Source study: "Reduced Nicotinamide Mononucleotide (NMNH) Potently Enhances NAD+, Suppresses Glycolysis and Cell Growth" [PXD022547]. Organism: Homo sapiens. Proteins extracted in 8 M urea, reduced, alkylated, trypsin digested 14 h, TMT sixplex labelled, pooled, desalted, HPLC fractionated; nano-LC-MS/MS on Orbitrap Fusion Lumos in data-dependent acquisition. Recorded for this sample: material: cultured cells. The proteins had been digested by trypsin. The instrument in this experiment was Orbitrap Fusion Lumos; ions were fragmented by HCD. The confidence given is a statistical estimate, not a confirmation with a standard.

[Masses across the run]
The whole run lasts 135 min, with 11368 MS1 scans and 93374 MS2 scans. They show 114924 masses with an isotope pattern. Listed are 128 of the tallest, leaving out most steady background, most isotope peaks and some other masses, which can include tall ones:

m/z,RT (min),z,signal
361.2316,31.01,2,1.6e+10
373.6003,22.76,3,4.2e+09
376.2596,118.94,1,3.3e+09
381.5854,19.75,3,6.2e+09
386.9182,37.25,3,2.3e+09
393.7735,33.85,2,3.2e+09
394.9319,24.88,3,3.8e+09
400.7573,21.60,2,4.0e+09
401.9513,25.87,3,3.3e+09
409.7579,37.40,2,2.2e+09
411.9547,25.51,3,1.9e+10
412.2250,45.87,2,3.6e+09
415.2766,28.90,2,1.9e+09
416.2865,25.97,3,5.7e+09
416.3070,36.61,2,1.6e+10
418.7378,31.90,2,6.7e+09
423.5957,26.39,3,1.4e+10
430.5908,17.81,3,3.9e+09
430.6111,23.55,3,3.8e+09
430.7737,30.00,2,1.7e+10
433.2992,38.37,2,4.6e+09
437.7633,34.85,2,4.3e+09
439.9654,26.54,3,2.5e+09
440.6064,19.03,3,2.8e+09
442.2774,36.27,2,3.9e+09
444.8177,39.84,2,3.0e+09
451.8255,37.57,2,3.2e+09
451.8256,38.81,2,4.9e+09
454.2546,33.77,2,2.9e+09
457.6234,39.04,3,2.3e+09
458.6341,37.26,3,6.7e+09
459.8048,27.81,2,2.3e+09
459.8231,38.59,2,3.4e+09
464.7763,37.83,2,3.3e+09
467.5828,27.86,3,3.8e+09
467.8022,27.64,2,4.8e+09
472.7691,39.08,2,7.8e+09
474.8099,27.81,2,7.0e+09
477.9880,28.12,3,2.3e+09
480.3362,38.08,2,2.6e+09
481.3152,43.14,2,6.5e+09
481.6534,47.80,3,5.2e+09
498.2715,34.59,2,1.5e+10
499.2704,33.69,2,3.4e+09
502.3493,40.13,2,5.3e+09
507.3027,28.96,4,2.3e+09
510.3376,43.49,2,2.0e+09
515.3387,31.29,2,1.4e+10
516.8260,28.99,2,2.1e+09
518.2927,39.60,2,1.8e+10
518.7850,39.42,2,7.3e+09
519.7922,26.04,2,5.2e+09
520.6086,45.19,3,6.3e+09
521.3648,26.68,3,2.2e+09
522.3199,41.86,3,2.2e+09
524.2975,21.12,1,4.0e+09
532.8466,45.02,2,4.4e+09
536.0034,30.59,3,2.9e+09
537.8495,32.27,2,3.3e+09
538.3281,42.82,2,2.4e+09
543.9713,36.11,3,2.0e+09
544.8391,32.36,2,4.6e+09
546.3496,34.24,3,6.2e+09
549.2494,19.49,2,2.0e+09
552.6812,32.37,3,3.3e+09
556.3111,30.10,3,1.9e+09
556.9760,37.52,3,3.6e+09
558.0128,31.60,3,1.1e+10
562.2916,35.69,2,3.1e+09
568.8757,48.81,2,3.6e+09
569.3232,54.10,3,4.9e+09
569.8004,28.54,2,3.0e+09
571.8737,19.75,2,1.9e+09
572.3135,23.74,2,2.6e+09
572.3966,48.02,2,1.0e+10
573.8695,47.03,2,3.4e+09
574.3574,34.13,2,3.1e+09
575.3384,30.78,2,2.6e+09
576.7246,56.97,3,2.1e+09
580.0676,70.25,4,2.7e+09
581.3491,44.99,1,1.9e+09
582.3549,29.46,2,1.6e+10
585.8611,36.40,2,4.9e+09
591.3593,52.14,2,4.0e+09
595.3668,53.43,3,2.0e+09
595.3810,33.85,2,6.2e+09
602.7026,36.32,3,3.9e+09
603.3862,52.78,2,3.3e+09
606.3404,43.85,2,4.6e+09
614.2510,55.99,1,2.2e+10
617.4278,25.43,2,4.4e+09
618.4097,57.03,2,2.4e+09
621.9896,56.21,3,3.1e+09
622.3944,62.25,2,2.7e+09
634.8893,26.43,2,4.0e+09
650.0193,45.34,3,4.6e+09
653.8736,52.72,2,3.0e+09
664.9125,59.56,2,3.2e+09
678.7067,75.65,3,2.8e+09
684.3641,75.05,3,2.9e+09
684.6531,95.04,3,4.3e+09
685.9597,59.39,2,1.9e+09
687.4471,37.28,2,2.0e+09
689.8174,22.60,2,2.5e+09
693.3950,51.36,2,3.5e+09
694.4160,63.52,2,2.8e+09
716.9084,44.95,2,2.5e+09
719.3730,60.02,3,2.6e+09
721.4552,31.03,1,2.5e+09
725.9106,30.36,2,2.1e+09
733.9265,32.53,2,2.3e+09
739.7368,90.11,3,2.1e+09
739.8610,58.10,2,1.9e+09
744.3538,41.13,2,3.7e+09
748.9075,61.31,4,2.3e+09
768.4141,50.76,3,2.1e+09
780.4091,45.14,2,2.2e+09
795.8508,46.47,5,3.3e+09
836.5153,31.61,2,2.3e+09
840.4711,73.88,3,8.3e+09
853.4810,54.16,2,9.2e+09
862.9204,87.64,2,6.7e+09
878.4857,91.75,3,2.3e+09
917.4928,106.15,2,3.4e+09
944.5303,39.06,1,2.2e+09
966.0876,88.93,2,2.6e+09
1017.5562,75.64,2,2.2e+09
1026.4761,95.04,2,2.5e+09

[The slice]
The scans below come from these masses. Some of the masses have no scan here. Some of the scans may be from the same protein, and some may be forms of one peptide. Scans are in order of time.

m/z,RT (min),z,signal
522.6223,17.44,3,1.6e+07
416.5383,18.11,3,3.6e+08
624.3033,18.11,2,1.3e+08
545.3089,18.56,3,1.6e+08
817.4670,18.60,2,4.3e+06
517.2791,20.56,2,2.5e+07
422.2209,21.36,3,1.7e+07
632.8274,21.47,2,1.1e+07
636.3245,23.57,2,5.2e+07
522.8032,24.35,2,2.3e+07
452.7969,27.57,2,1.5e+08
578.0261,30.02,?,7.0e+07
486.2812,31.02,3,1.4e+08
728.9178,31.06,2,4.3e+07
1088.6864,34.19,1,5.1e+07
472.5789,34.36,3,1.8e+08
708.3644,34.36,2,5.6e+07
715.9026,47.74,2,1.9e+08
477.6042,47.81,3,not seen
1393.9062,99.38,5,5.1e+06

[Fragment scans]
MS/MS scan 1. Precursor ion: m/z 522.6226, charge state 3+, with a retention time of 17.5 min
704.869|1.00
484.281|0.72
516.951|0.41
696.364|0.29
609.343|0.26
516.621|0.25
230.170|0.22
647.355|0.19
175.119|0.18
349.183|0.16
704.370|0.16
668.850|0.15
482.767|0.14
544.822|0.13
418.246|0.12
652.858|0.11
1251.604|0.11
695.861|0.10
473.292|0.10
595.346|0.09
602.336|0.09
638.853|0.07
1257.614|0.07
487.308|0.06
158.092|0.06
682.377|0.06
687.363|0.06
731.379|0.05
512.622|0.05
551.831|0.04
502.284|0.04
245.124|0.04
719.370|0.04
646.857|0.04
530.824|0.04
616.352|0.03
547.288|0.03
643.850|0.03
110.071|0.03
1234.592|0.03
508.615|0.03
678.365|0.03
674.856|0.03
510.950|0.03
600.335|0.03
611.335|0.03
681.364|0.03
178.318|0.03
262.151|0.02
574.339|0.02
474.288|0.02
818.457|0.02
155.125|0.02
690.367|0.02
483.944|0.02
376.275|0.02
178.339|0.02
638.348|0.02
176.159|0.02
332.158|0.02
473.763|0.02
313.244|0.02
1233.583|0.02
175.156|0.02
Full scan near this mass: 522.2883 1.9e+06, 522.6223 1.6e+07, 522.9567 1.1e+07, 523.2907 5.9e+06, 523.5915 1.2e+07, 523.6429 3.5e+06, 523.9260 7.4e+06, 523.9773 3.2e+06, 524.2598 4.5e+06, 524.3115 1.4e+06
Marked peaks: 484.281 -> y8 3+; 516.951 -> p-NH3 3+; 609.343 -> b6 2+; 516.621 -> p-H2O 3+; 230.170 -> tag ion; 175.119 -> y1; 349.183 -> y3; 482.767 -> y6 2+; 544.822 -> b5 2+; 418.246 -> y5 2+; 652.858 -> b7 2+; 473.292 -> b2; 602.336 -> b3; 487.308 -> int K[TMT6plex]E; 158.092 -> y1-NH3; 687.363 -> b8-H2O 2+; 731.379 -> b4; 245.124 -> y2-NH3; 616.352 -> int K[TMT6plex]EE; 547.288 -> y7 2+; 643.850 -> b7-H2O 2+; 600.335 -> b6-H2O 2+; 262.151 -> y2; 574.339 -> a3; 818.457 -> y5-NH3; 332.158 -> y3-NH3; 473.763 -> y6-H2O 2+
ID: DK[TMT6plex]EEK[TMT6plex]ESSR (confidence 0.99)
From: Serine/arginine repetitive matrix protein 1 (SRRM1, Q8IYB3)

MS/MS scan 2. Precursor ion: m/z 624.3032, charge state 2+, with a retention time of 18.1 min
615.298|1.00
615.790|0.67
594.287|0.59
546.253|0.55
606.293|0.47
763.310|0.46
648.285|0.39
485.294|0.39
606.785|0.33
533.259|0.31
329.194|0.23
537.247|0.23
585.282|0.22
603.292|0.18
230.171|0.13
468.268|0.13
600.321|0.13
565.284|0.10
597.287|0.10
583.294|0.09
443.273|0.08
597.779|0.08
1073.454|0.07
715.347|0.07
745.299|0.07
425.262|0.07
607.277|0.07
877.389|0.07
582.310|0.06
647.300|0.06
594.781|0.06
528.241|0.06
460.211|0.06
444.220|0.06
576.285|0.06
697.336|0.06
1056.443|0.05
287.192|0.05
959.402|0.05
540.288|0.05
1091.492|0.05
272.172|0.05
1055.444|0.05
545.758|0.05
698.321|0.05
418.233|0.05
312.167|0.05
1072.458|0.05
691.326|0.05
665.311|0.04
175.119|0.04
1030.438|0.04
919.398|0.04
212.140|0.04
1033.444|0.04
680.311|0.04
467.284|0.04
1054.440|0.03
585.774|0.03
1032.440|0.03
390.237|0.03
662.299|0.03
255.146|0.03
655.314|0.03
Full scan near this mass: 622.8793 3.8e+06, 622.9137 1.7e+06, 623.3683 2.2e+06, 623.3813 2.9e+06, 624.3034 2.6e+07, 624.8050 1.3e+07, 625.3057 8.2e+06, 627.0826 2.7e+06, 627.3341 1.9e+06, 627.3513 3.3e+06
Marked peaks: 615.298 -> p-H2O 2+; 615.790 -> p-NH3 2+; 763.310 -> b5; 648.285 -> b4; 485.294 -> y4; 533.259 -> b3; 329.194 -> y3; 537.247 -> b8 2+; 230.171 -> tag ion; 468.268 -> y4-NH3; 600.321 -> y5; 583.294 -> y5-NH3; 715.347 -> y6; 745.299 -> b5-H2O; 582.310 -> y5-H2O; 528.241 -> b8-H2O 2+; 460.211 -> b6 2+; 697.336 -> y6-H2O; 287.192 -> b1; 959.402 -> b7-NH3; 272.172 -> y2; 698.321 -> y6-NH3; 418.233 -> b2; 312.167 -> y3-NH3; 175.119 -> y1; 467.284 -> y4-H2O; 390.237 -> a2; 255.146 -> y2-NH3
ID: [TMT6plex]-GMDDDRGPR (confidence 0.99)
From: Eukaryotic translation initiation factor 3 subunit A (EIF3A, Q14152)

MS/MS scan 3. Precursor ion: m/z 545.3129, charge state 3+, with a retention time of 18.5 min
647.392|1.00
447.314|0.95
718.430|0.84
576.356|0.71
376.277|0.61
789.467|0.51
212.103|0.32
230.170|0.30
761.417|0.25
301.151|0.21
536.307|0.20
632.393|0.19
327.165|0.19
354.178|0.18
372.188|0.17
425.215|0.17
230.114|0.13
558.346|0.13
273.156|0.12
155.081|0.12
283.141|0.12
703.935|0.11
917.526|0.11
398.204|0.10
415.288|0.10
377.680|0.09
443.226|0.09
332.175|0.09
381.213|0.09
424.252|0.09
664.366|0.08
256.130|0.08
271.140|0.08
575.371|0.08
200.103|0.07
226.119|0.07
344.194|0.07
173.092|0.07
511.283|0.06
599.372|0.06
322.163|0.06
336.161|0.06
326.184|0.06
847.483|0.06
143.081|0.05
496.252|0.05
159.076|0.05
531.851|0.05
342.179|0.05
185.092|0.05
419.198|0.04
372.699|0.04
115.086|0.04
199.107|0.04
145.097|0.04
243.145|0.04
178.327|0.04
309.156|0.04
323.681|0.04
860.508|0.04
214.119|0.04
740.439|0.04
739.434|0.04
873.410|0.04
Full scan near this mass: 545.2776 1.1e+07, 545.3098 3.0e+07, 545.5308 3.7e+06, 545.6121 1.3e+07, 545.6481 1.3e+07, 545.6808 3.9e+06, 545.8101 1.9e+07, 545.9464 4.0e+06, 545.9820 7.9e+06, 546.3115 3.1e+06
Marked peaks: 447.314 -> y2; 376.277 -> y1; 212.103 -> int TGA-H2O; 230.170 -> tag ion; 632.393 -> y4; 230.114 -> int TGA; 558.346 -> y3-NH3; 415.288 -> b2; 575.371 -> y3; 599.372 -> b4; 847.483 -> y7
ID: [TMT6plex]-KGPSSTGASGQAK[TMT6plex] (confidence 0.55); or K[TMT6plex]GPSSTGASGQAK[TMT6plex] (confidence 0.35)
From: SAFB-like transcription modulator (SLTM, Q9NWH9)

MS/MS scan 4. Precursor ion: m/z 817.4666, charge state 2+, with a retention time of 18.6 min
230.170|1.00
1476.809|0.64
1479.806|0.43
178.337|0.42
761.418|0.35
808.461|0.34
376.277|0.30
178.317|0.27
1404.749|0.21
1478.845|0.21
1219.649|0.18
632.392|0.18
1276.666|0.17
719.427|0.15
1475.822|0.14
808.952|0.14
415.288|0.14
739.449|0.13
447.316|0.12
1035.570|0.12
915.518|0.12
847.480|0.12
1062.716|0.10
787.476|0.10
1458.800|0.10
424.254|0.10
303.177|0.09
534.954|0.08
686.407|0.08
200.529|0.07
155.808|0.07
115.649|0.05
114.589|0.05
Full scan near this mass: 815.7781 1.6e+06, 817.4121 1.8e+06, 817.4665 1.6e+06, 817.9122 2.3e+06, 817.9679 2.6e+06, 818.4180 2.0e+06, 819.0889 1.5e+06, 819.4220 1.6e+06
Marked peaks: 230.170 -> tag ion; 808.461 -> p-H2O 2+; 376.277 -> y1; 1219.649 -> y11; 632.392 -> y4; 1276.666 -> y12; 719.427 -> y5; 808.952 -> p-NH3 2+; 415.288 -> b2; 447.316 -> y2; 1035.570 -> y9; 915.518 -> b8; 847.480 -> y7; 424.254 -> y7 2+; 686.407 -> b5
ID: K[TMT6plex]GPSSTGASGQAK[TMT6plex] (confidence 0.60); or [TMT6plex]-KGPSSTGASGQAK[TMT6plex] (confidence 0.35)
From: SAFB-like transcription modulator (SLTM, Q9NWH9)

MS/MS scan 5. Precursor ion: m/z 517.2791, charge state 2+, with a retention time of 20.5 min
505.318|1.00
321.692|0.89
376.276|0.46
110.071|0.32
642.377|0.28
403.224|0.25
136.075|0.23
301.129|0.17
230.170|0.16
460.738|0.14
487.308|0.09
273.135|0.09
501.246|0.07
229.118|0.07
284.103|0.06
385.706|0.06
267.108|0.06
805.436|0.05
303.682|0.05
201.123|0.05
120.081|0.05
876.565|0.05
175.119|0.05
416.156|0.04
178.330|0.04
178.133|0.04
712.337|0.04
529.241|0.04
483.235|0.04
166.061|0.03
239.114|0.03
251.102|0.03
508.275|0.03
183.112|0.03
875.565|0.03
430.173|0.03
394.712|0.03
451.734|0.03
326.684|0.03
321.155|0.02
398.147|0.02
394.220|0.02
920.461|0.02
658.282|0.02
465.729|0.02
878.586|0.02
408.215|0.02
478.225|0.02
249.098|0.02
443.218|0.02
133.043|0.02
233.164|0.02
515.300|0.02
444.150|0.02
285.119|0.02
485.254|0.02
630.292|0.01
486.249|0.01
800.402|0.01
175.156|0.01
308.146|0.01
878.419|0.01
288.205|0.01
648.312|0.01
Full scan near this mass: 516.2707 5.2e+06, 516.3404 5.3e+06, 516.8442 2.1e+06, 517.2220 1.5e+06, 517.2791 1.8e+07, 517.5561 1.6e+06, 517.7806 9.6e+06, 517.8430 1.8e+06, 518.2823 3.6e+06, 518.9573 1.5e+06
Marked peaks: nothing assigned
ID: none found

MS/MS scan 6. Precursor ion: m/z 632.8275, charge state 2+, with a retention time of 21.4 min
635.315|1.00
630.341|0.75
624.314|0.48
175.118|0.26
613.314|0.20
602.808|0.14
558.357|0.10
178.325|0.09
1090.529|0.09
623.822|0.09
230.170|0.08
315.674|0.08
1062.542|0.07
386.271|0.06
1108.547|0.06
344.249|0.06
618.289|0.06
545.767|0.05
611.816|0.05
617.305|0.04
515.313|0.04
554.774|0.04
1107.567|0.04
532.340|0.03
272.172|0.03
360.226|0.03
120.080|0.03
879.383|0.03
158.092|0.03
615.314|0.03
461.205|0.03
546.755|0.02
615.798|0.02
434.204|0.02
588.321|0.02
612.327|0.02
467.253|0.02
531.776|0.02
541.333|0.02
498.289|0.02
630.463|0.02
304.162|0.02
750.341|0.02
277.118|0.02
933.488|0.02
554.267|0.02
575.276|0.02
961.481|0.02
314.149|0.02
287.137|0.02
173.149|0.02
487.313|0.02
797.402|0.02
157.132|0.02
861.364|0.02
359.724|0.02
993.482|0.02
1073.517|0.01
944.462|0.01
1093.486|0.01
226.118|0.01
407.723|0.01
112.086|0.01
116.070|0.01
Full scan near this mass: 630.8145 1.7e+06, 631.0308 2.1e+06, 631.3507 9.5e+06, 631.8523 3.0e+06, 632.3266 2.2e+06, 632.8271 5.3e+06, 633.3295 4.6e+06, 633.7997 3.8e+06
Marked peaks: 635.315 -> y5; 630.341 -> b3; 624.314 -> p-NH3 2+; 175.118 -> y1; 613.314 -> b3-NH3; 1090.529 -> b7; 623.822 -> p-H2O 2+; 230.170 -> tag ion; 1062.542 -> a7; 386.271 -> b1; 618.289 -> y5-NH3; 545.767 -> b7 2+; 617.305 -> y5-H2O; 515.313 -> b2; 120.080 -> immonium F; 879.383 -> y7; 158.092 -> y1-NH3; 461.205 -> int PSFE; 434.204 -> y3-NH3; 612.327 -> b3-H2O; 498.289 -> b2-NH3; 304.162 -> y2; 750.341 -> y6; 277.118 -> int FE; 961.481 -> b6; 287.137 -> y2-NH3; 487.313 -> a2; 797.402 -> b5-NH3; 861.364 -> y7-H2O; 1073.517 -> b7-NH3; 944.462 -> b6-NH3; 112.086 -> immonium R-NH3
ID: [TMT6plex]-REDPSFER (confidence 0.99)
From: SAFB-like transcription modulator (SLTM, Q9NWH9)

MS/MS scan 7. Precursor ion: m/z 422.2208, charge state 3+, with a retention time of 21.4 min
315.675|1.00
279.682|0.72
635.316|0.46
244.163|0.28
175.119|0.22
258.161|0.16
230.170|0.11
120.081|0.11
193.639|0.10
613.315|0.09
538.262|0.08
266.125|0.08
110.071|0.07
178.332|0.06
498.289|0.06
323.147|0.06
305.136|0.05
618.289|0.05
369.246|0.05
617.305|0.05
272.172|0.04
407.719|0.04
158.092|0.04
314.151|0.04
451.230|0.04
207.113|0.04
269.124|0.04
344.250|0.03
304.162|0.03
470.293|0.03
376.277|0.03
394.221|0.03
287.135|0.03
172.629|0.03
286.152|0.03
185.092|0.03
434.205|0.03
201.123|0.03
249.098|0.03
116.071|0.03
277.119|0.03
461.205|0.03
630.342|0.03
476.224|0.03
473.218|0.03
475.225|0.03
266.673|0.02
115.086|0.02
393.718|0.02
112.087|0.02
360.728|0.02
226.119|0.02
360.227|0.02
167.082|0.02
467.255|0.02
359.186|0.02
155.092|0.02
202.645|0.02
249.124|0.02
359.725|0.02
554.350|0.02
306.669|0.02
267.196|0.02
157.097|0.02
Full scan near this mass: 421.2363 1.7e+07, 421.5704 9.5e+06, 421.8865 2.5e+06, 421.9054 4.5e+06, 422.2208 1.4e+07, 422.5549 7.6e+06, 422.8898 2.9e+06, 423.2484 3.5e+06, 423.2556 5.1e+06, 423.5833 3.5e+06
Same neutral mass as scan 6, at another charge and at about the same time. The peaks in common include scan 6's b3, y1, y2 and y5.
Marked peaks: 315.675 -> b3 2+; 635.316 -> y5; 175.119 -> y1; 258.161 -> b2 2+; 230.170 -> tag ion; 120.081 -> immonium F; 193.639 -> b1 2+; 613.315 -> b3-NH3; 538.262 -> y4; 498.289 -> b2-NH3; 618.289 -> y5-NH3; 617.305 -> y5-H2O; 407.719 -> b5 2+; 158.092 -> y1-NH3; 451.230 -> y3; 304.162 -> y2; 287.135 -> y2-NH3; 286.152 -> y2-H2O; 185.092 -> int PS; 434.205 -> y3-NH3; 277.119 -> int FE; 461.205 -> int PSFE; 630.342 -> b3; 112.087 -> immonium R-NH3; 226.119 -> y3 2+; 167.082 -> int PS-H2O; 249.124 -> int FE-CO; 306.669 -> b3-H2O 2+; 157.097 -> int PS-CO
ID: [TMT6plex]-REDPSFER (confidence 0.99)
From: SAFB-like transcription modulator (SLTM, Q9NWH9)

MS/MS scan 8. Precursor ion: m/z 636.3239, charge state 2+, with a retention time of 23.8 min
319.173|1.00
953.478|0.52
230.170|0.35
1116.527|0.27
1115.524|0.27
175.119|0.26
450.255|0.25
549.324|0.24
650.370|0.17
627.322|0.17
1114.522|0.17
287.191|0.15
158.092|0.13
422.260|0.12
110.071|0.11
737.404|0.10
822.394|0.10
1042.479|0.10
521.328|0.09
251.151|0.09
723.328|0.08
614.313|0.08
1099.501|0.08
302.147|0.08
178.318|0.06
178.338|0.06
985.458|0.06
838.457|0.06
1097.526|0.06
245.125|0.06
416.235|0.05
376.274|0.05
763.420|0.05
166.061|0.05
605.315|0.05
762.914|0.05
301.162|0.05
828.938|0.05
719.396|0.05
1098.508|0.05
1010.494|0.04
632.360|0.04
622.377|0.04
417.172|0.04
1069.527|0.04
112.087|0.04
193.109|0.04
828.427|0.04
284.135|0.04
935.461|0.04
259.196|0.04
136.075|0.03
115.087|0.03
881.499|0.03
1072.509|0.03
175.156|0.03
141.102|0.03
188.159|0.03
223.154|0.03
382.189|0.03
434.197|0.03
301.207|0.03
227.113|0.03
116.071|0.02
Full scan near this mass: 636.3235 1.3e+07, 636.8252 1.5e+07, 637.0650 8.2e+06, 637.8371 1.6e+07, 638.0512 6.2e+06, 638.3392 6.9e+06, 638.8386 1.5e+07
Marked peaks: 319.173 -> y3; 953.478 -> b7; 230.170 -> tag ion; 175.119 -> y1; 450.255 -> b2; 549.324 -> b3; 650.370 -> b4; 627.322 -> p-H2O 2+; 287.191 -> b1; 158.092 -> y1-NH3; 422.260 -> a2; 737.404 -> b5; 822.394 -> y8; 521.328 -> a3; 723.328 -> y7; 302.147 -> y3-NH3; 985.458 -> y9; 838.457 -> b6; 1097.526 -> b9; 245.125 -> y2-NH3; 301.162 -> y3-H2O; 719.396 -> b5-H2O; 1010.494 -> b8; 632.360 -> b4-H2O; 622.377 -> a4; 417.172 -> y4-NH3; 112.087 -> immonium R-NH3; 935.461 -> b7-H2O; 259.196 -> a1; 136.075 -> immonium Y; 434.197 -> y4
ID: [TMT6plex]-GYVTSTDGSR (confidence 0.99)
From: Fibrillin-2 (FBN2, P35556)

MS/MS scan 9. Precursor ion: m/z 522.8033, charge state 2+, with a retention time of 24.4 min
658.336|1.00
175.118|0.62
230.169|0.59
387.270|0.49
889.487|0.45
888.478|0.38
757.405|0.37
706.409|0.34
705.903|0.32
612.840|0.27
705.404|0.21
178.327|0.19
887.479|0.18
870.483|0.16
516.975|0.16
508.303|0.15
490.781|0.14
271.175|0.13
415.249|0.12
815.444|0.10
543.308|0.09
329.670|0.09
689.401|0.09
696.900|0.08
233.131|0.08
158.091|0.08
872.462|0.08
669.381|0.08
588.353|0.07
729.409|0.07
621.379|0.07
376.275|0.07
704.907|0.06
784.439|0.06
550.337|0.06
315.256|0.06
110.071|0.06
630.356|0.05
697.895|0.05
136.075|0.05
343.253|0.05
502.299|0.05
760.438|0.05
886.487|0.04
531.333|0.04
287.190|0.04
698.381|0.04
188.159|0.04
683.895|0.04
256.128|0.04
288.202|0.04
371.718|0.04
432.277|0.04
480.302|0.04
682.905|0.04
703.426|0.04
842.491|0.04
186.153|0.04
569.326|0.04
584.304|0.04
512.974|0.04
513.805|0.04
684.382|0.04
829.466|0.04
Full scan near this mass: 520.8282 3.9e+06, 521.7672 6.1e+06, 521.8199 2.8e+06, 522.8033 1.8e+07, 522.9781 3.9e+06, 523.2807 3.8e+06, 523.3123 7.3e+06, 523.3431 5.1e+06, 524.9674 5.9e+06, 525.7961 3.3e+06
Marked peaks: 658.336 -> b4; 175.118 -> y1; 230.169 -> tag ion; 387.270 -> y3; 757.405 -> b5; 870.483 -> b6; 271.175 -> y2-NH3; 415.249 -> b2; 543.308 -> b3; 158.091 -> y1-NH3; 729.409 -> a5; 630.356 -> y5; 502.299 -> y4; 287.190 -> b1; 288.202 -> y2; 842.491 -> a6; 513.805 -> p-H2O 2+
ID: [TMT6plex]-GQQDVLR (confidence 0.99)
From: Fibrillin-2 (FBN2, P35556)

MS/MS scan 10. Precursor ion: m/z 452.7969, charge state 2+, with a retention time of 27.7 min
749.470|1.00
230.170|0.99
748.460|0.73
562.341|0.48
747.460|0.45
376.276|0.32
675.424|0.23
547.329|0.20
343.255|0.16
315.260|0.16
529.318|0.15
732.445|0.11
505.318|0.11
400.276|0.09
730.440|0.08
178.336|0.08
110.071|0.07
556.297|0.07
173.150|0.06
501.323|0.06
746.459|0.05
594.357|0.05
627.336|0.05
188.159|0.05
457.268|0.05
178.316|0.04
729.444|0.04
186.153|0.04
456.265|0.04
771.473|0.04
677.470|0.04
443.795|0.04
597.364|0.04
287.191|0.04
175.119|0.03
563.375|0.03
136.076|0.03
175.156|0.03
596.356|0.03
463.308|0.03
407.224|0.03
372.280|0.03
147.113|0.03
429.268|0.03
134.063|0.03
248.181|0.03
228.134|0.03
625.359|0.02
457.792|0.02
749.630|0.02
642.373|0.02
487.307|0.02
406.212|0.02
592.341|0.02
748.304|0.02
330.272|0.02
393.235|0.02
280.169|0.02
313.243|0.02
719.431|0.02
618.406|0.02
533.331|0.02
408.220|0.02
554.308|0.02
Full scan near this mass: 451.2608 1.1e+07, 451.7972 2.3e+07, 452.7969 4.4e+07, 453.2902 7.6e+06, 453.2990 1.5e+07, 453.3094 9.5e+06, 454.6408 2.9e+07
Marked peaks: nothing assigned
ID: no peptide assigned

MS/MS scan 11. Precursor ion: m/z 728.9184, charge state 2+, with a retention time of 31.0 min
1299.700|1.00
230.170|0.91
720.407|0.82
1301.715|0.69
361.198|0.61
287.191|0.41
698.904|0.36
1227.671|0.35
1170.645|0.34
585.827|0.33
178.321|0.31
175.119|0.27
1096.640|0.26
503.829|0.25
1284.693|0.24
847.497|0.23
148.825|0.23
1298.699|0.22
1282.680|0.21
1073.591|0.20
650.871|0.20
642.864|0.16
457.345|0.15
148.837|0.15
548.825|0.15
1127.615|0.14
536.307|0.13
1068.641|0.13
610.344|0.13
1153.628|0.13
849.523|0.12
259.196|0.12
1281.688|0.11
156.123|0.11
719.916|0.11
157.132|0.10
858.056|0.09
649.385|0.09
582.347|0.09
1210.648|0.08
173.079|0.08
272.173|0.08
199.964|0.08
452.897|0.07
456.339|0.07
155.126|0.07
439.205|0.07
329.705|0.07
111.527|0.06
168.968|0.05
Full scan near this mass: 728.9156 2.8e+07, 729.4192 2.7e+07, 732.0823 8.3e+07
Marked peaks: 230.170 -> tag ion; 720.407 -> p-NH3 2+; 361.198 -> y2; 287.191 -> b1; 1170.645 -> y7; 585.827 -> y7 2+; 175.119 -> y1; 1096.640 -> b6; 847.497 -> y4; 1073.591 -> y6; 548.825 -> b6 2+; 1068.641 -> a6; 610.344 -> b4; 1153.628 -> y7-NH3; 259.196 -> a1; 719.916 -> p-H2O 2+; 582.347 -> a4
ID: [TMT6plex]-GPPEK[TMT6plex]EWR (confidence 0.95)
From: Eukaryotic translation initiation factor 3 subunit A (EIF3A, Q14152)

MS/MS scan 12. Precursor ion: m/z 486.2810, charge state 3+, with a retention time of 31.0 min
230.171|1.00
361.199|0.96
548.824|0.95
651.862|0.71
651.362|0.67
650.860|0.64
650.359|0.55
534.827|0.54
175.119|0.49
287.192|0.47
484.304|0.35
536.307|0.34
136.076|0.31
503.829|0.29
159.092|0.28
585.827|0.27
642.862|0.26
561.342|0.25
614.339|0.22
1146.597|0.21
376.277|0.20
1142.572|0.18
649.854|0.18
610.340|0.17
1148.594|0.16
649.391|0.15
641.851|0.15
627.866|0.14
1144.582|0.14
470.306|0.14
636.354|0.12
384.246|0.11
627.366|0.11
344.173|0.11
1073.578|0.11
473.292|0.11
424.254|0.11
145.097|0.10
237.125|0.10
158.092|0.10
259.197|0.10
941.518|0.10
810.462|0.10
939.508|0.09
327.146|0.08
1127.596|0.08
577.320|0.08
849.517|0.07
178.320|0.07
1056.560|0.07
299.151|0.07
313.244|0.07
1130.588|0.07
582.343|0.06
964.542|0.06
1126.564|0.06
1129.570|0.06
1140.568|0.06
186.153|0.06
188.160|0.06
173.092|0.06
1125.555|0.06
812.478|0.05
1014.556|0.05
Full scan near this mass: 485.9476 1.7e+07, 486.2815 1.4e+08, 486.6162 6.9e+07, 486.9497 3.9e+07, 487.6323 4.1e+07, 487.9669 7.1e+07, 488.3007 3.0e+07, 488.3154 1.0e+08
Same neutral mass as scan 11, at another charge and at about the same time. Recurring here: that scan's b1, b4, b6 2+, y1, y2 and y7 2+.
Marked peaks: 230.171 -> tag ion; 361.199 -> y2; 548.824 -> b6 2+; 175.119 -> y1; 287.192 -> b1; 484.304 -> b5 2+; 159.092 -> immonium W; 585.827 -> y7 2+; 610.340 -> b4; 384.246 -> b2; 344.173 -> y2-NH3; 424.254 -> y4 2+; 158.092 -> y1-NH3; 259.197 -> a1; 810.462 -> int PPEK[TMT6plex]E; 577.320 -> y7-NH3 2+; 1056.560 -> y6-NH3; 582.343 -> a4
ID: [TMT6plex]-GPPEK[TMT6plex]EWR (confidence 0.99)
From: Eukaryotic translation initiation factor 3 subunit A (EIF3A, Q14152)

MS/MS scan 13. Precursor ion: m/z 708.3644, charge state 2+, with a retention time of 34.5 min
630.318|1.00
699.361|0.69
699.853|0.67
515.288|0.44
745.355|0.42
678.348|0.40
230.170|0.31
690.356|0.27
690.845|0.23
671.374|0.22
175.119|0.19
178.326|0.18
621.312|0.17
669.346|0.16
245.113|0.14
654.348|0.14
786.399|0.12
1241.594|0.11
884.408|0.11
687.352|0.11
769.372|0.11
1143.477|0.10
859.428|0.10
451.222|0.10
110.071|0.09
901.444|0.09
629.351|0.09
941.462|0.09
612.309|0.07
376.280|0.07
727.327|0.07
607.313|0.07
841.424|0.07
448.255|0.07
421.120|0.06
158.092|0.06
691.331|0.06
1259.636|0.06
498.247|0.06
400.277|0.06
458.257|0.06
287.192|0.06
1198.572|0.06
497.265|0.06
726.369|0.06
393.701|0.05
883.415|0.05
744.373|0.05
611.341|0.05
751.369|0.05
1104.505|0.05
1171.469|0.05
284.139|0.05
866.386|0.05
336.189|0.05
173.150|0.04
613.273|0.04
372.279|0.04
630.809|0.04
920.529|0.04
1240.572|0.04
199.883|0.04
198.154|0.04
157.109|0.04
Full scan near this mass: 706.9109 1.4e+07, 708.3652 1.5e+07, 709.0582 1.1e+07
Marked peaks: 630.318 -> b4; 699.361 -> p-H2O 2+; 699.853 -> p-NH3 2+; 745.355 -> b5; 230.170 -> tag ion; 671.374 -> y5; 175.119 -> y1; 621.312 -> b9 2+; 654.348 -> y5-NH3; 786.399 -> y6; 1241.594 -> b9; 884.408 -> y7-NH3; 769.372 -> y6-NH3; 451.222 -> y7 2+; 901.444 -> b6; 941.462 -> b7-NH3; 612.309 -> b4-H2O; 158.092 -> y1-NH3; 498.247 -> y4-NH3; 400.277 -> b2; 458.257 -> y3; 287.192 -> b1; 393.701 -> y6 2+; 883.415 -> y7-H2O; 284.139 -> int PW; 336.189 -> y5 2+; 372.279 -> a2; 157.109 -> y1-H2O
ID: [TMT6plex]-GLDDDRGPWR (confidence 0.99)
From: Eukaryotic translation initiation factor 3 subunit A (EIF3A, Q14152)

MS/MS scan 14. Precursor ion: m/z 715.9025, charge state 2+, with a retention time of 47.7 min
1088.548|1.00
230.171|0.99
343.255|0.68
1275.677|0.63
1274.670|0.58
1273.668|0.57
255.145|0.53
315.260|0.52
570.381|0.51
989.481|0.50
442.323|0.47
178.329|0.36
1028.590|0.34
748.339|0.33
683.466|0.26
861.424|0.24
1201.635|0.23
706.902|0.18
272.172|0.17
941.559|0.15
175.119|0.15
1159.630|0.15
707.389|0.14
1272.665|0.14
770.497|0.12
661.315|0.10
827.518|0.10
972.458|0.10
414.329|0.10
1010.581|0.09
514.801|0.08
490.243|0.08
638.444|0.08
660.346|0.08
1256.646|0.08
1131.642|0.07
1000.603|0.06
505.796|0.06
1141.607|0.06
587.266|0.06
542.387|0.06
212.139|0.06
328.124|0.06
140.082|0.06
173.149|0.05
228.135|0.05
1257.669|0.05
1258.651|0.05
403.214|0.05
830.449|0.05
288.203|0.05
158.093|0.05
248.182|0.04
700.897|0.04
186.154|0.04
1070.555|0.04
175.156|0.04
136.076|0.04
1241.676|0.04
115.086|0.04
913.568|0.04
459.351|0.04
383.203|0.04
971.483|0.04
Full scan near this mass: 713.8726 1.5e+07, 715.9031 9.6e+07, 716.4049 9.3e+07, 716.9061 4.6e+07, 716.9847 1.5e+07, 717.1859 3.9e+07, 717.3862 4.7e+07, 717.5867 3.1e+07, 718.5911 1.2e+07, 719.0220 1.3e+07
Marked peaks: 1088.548 -> y10; 230.171 -> tag ion; 343.255 -> b1; 255.145 -> y2-NH3; 315.260 -> a1; 570.381 -> b3; 989.481 -> y9; 442.323 -> b2; 1028.590 -> b8; 748.339 -> y7; 683.466 -> b4; 861.424 -> y8; 706.902 -> p-H2O 2+; 272.172 -> y2; 941.559 -> b7; 175.119 -> y1; 1159.630 -> b9; 707.389 -> p-NH3 2+; 770.497 -> b5; 661.315 -> y6; 827.518 -> b6; 972.458 -> y9-NH3; 414.329 -> a2; 1010.581 -> b8-H2O; 490.243 -> y4; 1131.642 -> a9; 1000.603 -> a8; 1141.607 -> b9-H2O; 587.266 -> y5-NH3; 542.387 -> a3; 228.135 -> int VQ; 403.214 -> y3; 158.093 -> y1-NH3; 913.568 -> a7; 971.483 -> y9-H2O
ID: [TMT6plex]-IVQISGNSMPR (confidence 0.99)
From: SAFB-like transcription modulator (SLTM, Q9NWH9)

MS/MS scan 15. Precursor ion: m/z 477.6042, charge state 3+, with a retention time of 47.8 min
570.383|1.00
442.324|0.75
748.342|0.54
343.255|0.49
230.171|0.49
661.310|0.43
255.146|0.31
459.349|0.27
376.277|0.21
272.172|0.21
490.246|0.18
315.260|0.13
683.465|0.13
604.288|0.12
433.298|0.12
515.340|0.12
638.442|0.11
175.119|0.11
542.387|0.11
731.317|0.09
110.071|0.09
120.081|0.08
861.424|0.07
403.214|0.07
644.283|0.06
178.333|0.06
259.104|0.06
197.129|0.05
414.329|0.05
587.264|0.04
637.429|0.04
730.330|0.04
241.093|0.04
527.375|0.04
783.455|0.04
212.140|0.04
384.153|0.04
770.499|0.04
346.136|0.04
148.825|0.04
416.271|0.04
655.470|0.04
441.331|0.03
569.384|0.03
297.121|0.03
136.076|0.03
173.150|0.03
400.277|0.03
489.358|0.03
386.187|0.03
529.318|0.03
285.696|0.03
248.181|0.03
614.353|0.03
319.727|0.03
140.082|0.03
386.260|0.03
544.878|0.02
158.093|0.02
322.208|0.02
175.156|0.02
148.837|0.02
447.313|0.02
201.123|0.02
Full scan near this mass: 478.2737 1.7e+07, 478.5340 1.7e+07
The same neutral mass as scan 14, in a different charge state and at about the same time. The peaks in common include that scan's b5, y1, y2, y3, y4, y6, y7 and y8.
Marked peaks: 570.383 -> b3; 442.324 -> b2; 748.342 -> y7; 343.255 -> b1; 230.171 -> tag ion; 661.310 -> y6; 255.146 -> y2-NH3; 272.172 -> y2; 490.246 -> y4; 315.260 -> a1; 683.465 -> b4; 604.288 -> y5; 175.119 -> y1; 542.387 -> a3; 731.317 -> y7-NH3; 861.424 -> y8; 403.214 -> y3; 644.283 -> y6-NH3; 259.104 -> int SGN; 414.329 -> a2; 587.264 -> y5-NH3; 730.330 -> y7-H2O; 241.093 -> int SGN-H2O; 770.499 -> b5; 346.136 -> int SGNS; 655.470 -> a4; 386.187 -> y3-NH3; 158.093 -> y1-NH3; 201.123 -> int IS
ID: [TMT6plex]-IVQISGNSMPR (confidence 0.99)
From: SAFB-like transcription modulator (SLTM, Q9NWH9)

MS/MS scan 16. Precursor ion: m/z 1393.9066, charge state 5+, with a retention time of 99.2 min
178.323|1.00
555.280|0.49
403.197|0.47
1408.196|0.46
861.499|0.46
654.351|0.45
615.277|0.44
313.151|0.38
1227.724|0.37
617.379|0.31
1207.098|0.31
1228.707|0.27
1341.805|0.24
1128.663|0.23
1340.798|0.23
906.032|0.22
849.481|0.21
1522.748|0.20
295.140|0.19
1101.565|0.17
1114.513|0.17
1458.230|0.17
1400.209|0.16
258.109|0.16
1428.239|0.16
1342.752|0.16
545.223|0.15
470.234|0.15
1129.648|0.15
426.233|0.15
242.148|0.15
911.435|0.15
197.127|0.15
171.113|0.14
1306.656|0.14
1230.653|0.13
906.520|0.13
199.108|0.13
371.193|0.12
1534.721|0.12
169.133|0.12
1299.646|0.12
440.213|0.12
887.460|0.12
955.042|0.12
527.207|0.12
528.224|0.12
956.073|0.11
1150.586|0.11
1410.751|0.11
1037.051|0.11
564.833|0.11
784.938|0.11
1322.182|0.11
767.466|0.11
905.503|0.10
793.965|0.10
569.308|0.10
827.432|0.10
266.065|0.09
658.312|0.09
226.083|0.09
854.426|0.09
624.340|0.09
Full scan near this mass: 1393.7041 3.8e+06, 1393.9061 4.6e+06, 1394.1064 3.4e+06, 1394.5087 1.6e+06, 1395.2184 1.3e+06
Marked peaks: nothing assigned
ID: none found

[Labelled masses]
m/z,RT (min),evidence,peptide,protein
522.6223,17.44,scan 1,DK[TMT6plex]EEK[TMT6plex]ESSR,SRRM1
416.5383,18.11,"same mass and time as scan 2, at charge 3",[TMT6plex]-GMDDDRGPR,EIF3A
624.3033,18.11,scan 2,[TMT6plex]-GMDDDRGPR,EIF3A
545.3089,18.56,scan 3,[TMT6plex]-KGPSSTGASGQAK[TMT6plex] (site uncertain),SLTM
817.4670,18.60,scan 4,K[TMT6plex]GPSSTGASGQAK[TMT6plex] (site uncertain),SLTM
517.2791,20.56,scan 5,unknown,-
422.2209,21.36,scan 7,[TMT6plex]-REDPSFER,SLTM
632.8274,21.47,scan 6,[TMT6plex]-REDPSFER,SLTM
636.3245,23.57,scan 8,[TMT6plex]-GYVTSTDGSR,FBN2
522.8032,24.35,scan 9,[TMT6plex]-GQQDVLR,FBN2
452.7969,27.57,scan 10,unknown,-
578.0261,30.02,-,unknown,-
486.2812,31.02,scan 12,[TMT6plex]-GPPEK[TMT6plex]EWR,EIF3A
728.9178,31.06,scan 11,[TMT6plex]-GPPEK[TMT6plex]EWR,EIF3A
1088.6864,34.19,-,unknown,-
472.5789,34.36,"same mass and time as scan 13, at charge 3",[TMT6plex]-GLDDDRGPWR,EIF3A
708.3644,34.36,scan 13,[TMT6plex]-GLDDDRGPWR,EIF3A
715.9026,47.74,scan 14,[TMT6plex]-IVQISGNSMPR,SLTM
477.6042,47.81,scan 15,[TMT6plex]-IVQISGNSMPR,SLTM
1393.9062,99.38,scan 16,unknown,-

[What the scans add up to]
- Scans 2, 11, 12 and 13: 3 peptides of Eukaryotic translation initiation factor 3 subunit A (EIF3A, Q14152). These scans cover residues 912-919, 961-969 and 1112-1121 of its 1382 residues.
- Scans 3, 4, 6, 7, 14 and 15: 3 peptides of SAFB-like transcription modulator (SLTM, Q9NWH9). These scans cover residues 340-352, 811-818 and 1007-1017 of its 1034 residues.
- Scans 8 and 9: 2 peptides of Fibrillin-2 (FBN2, P35556). These scans cover residues 78-84 and 348-357 of its 2912 residues.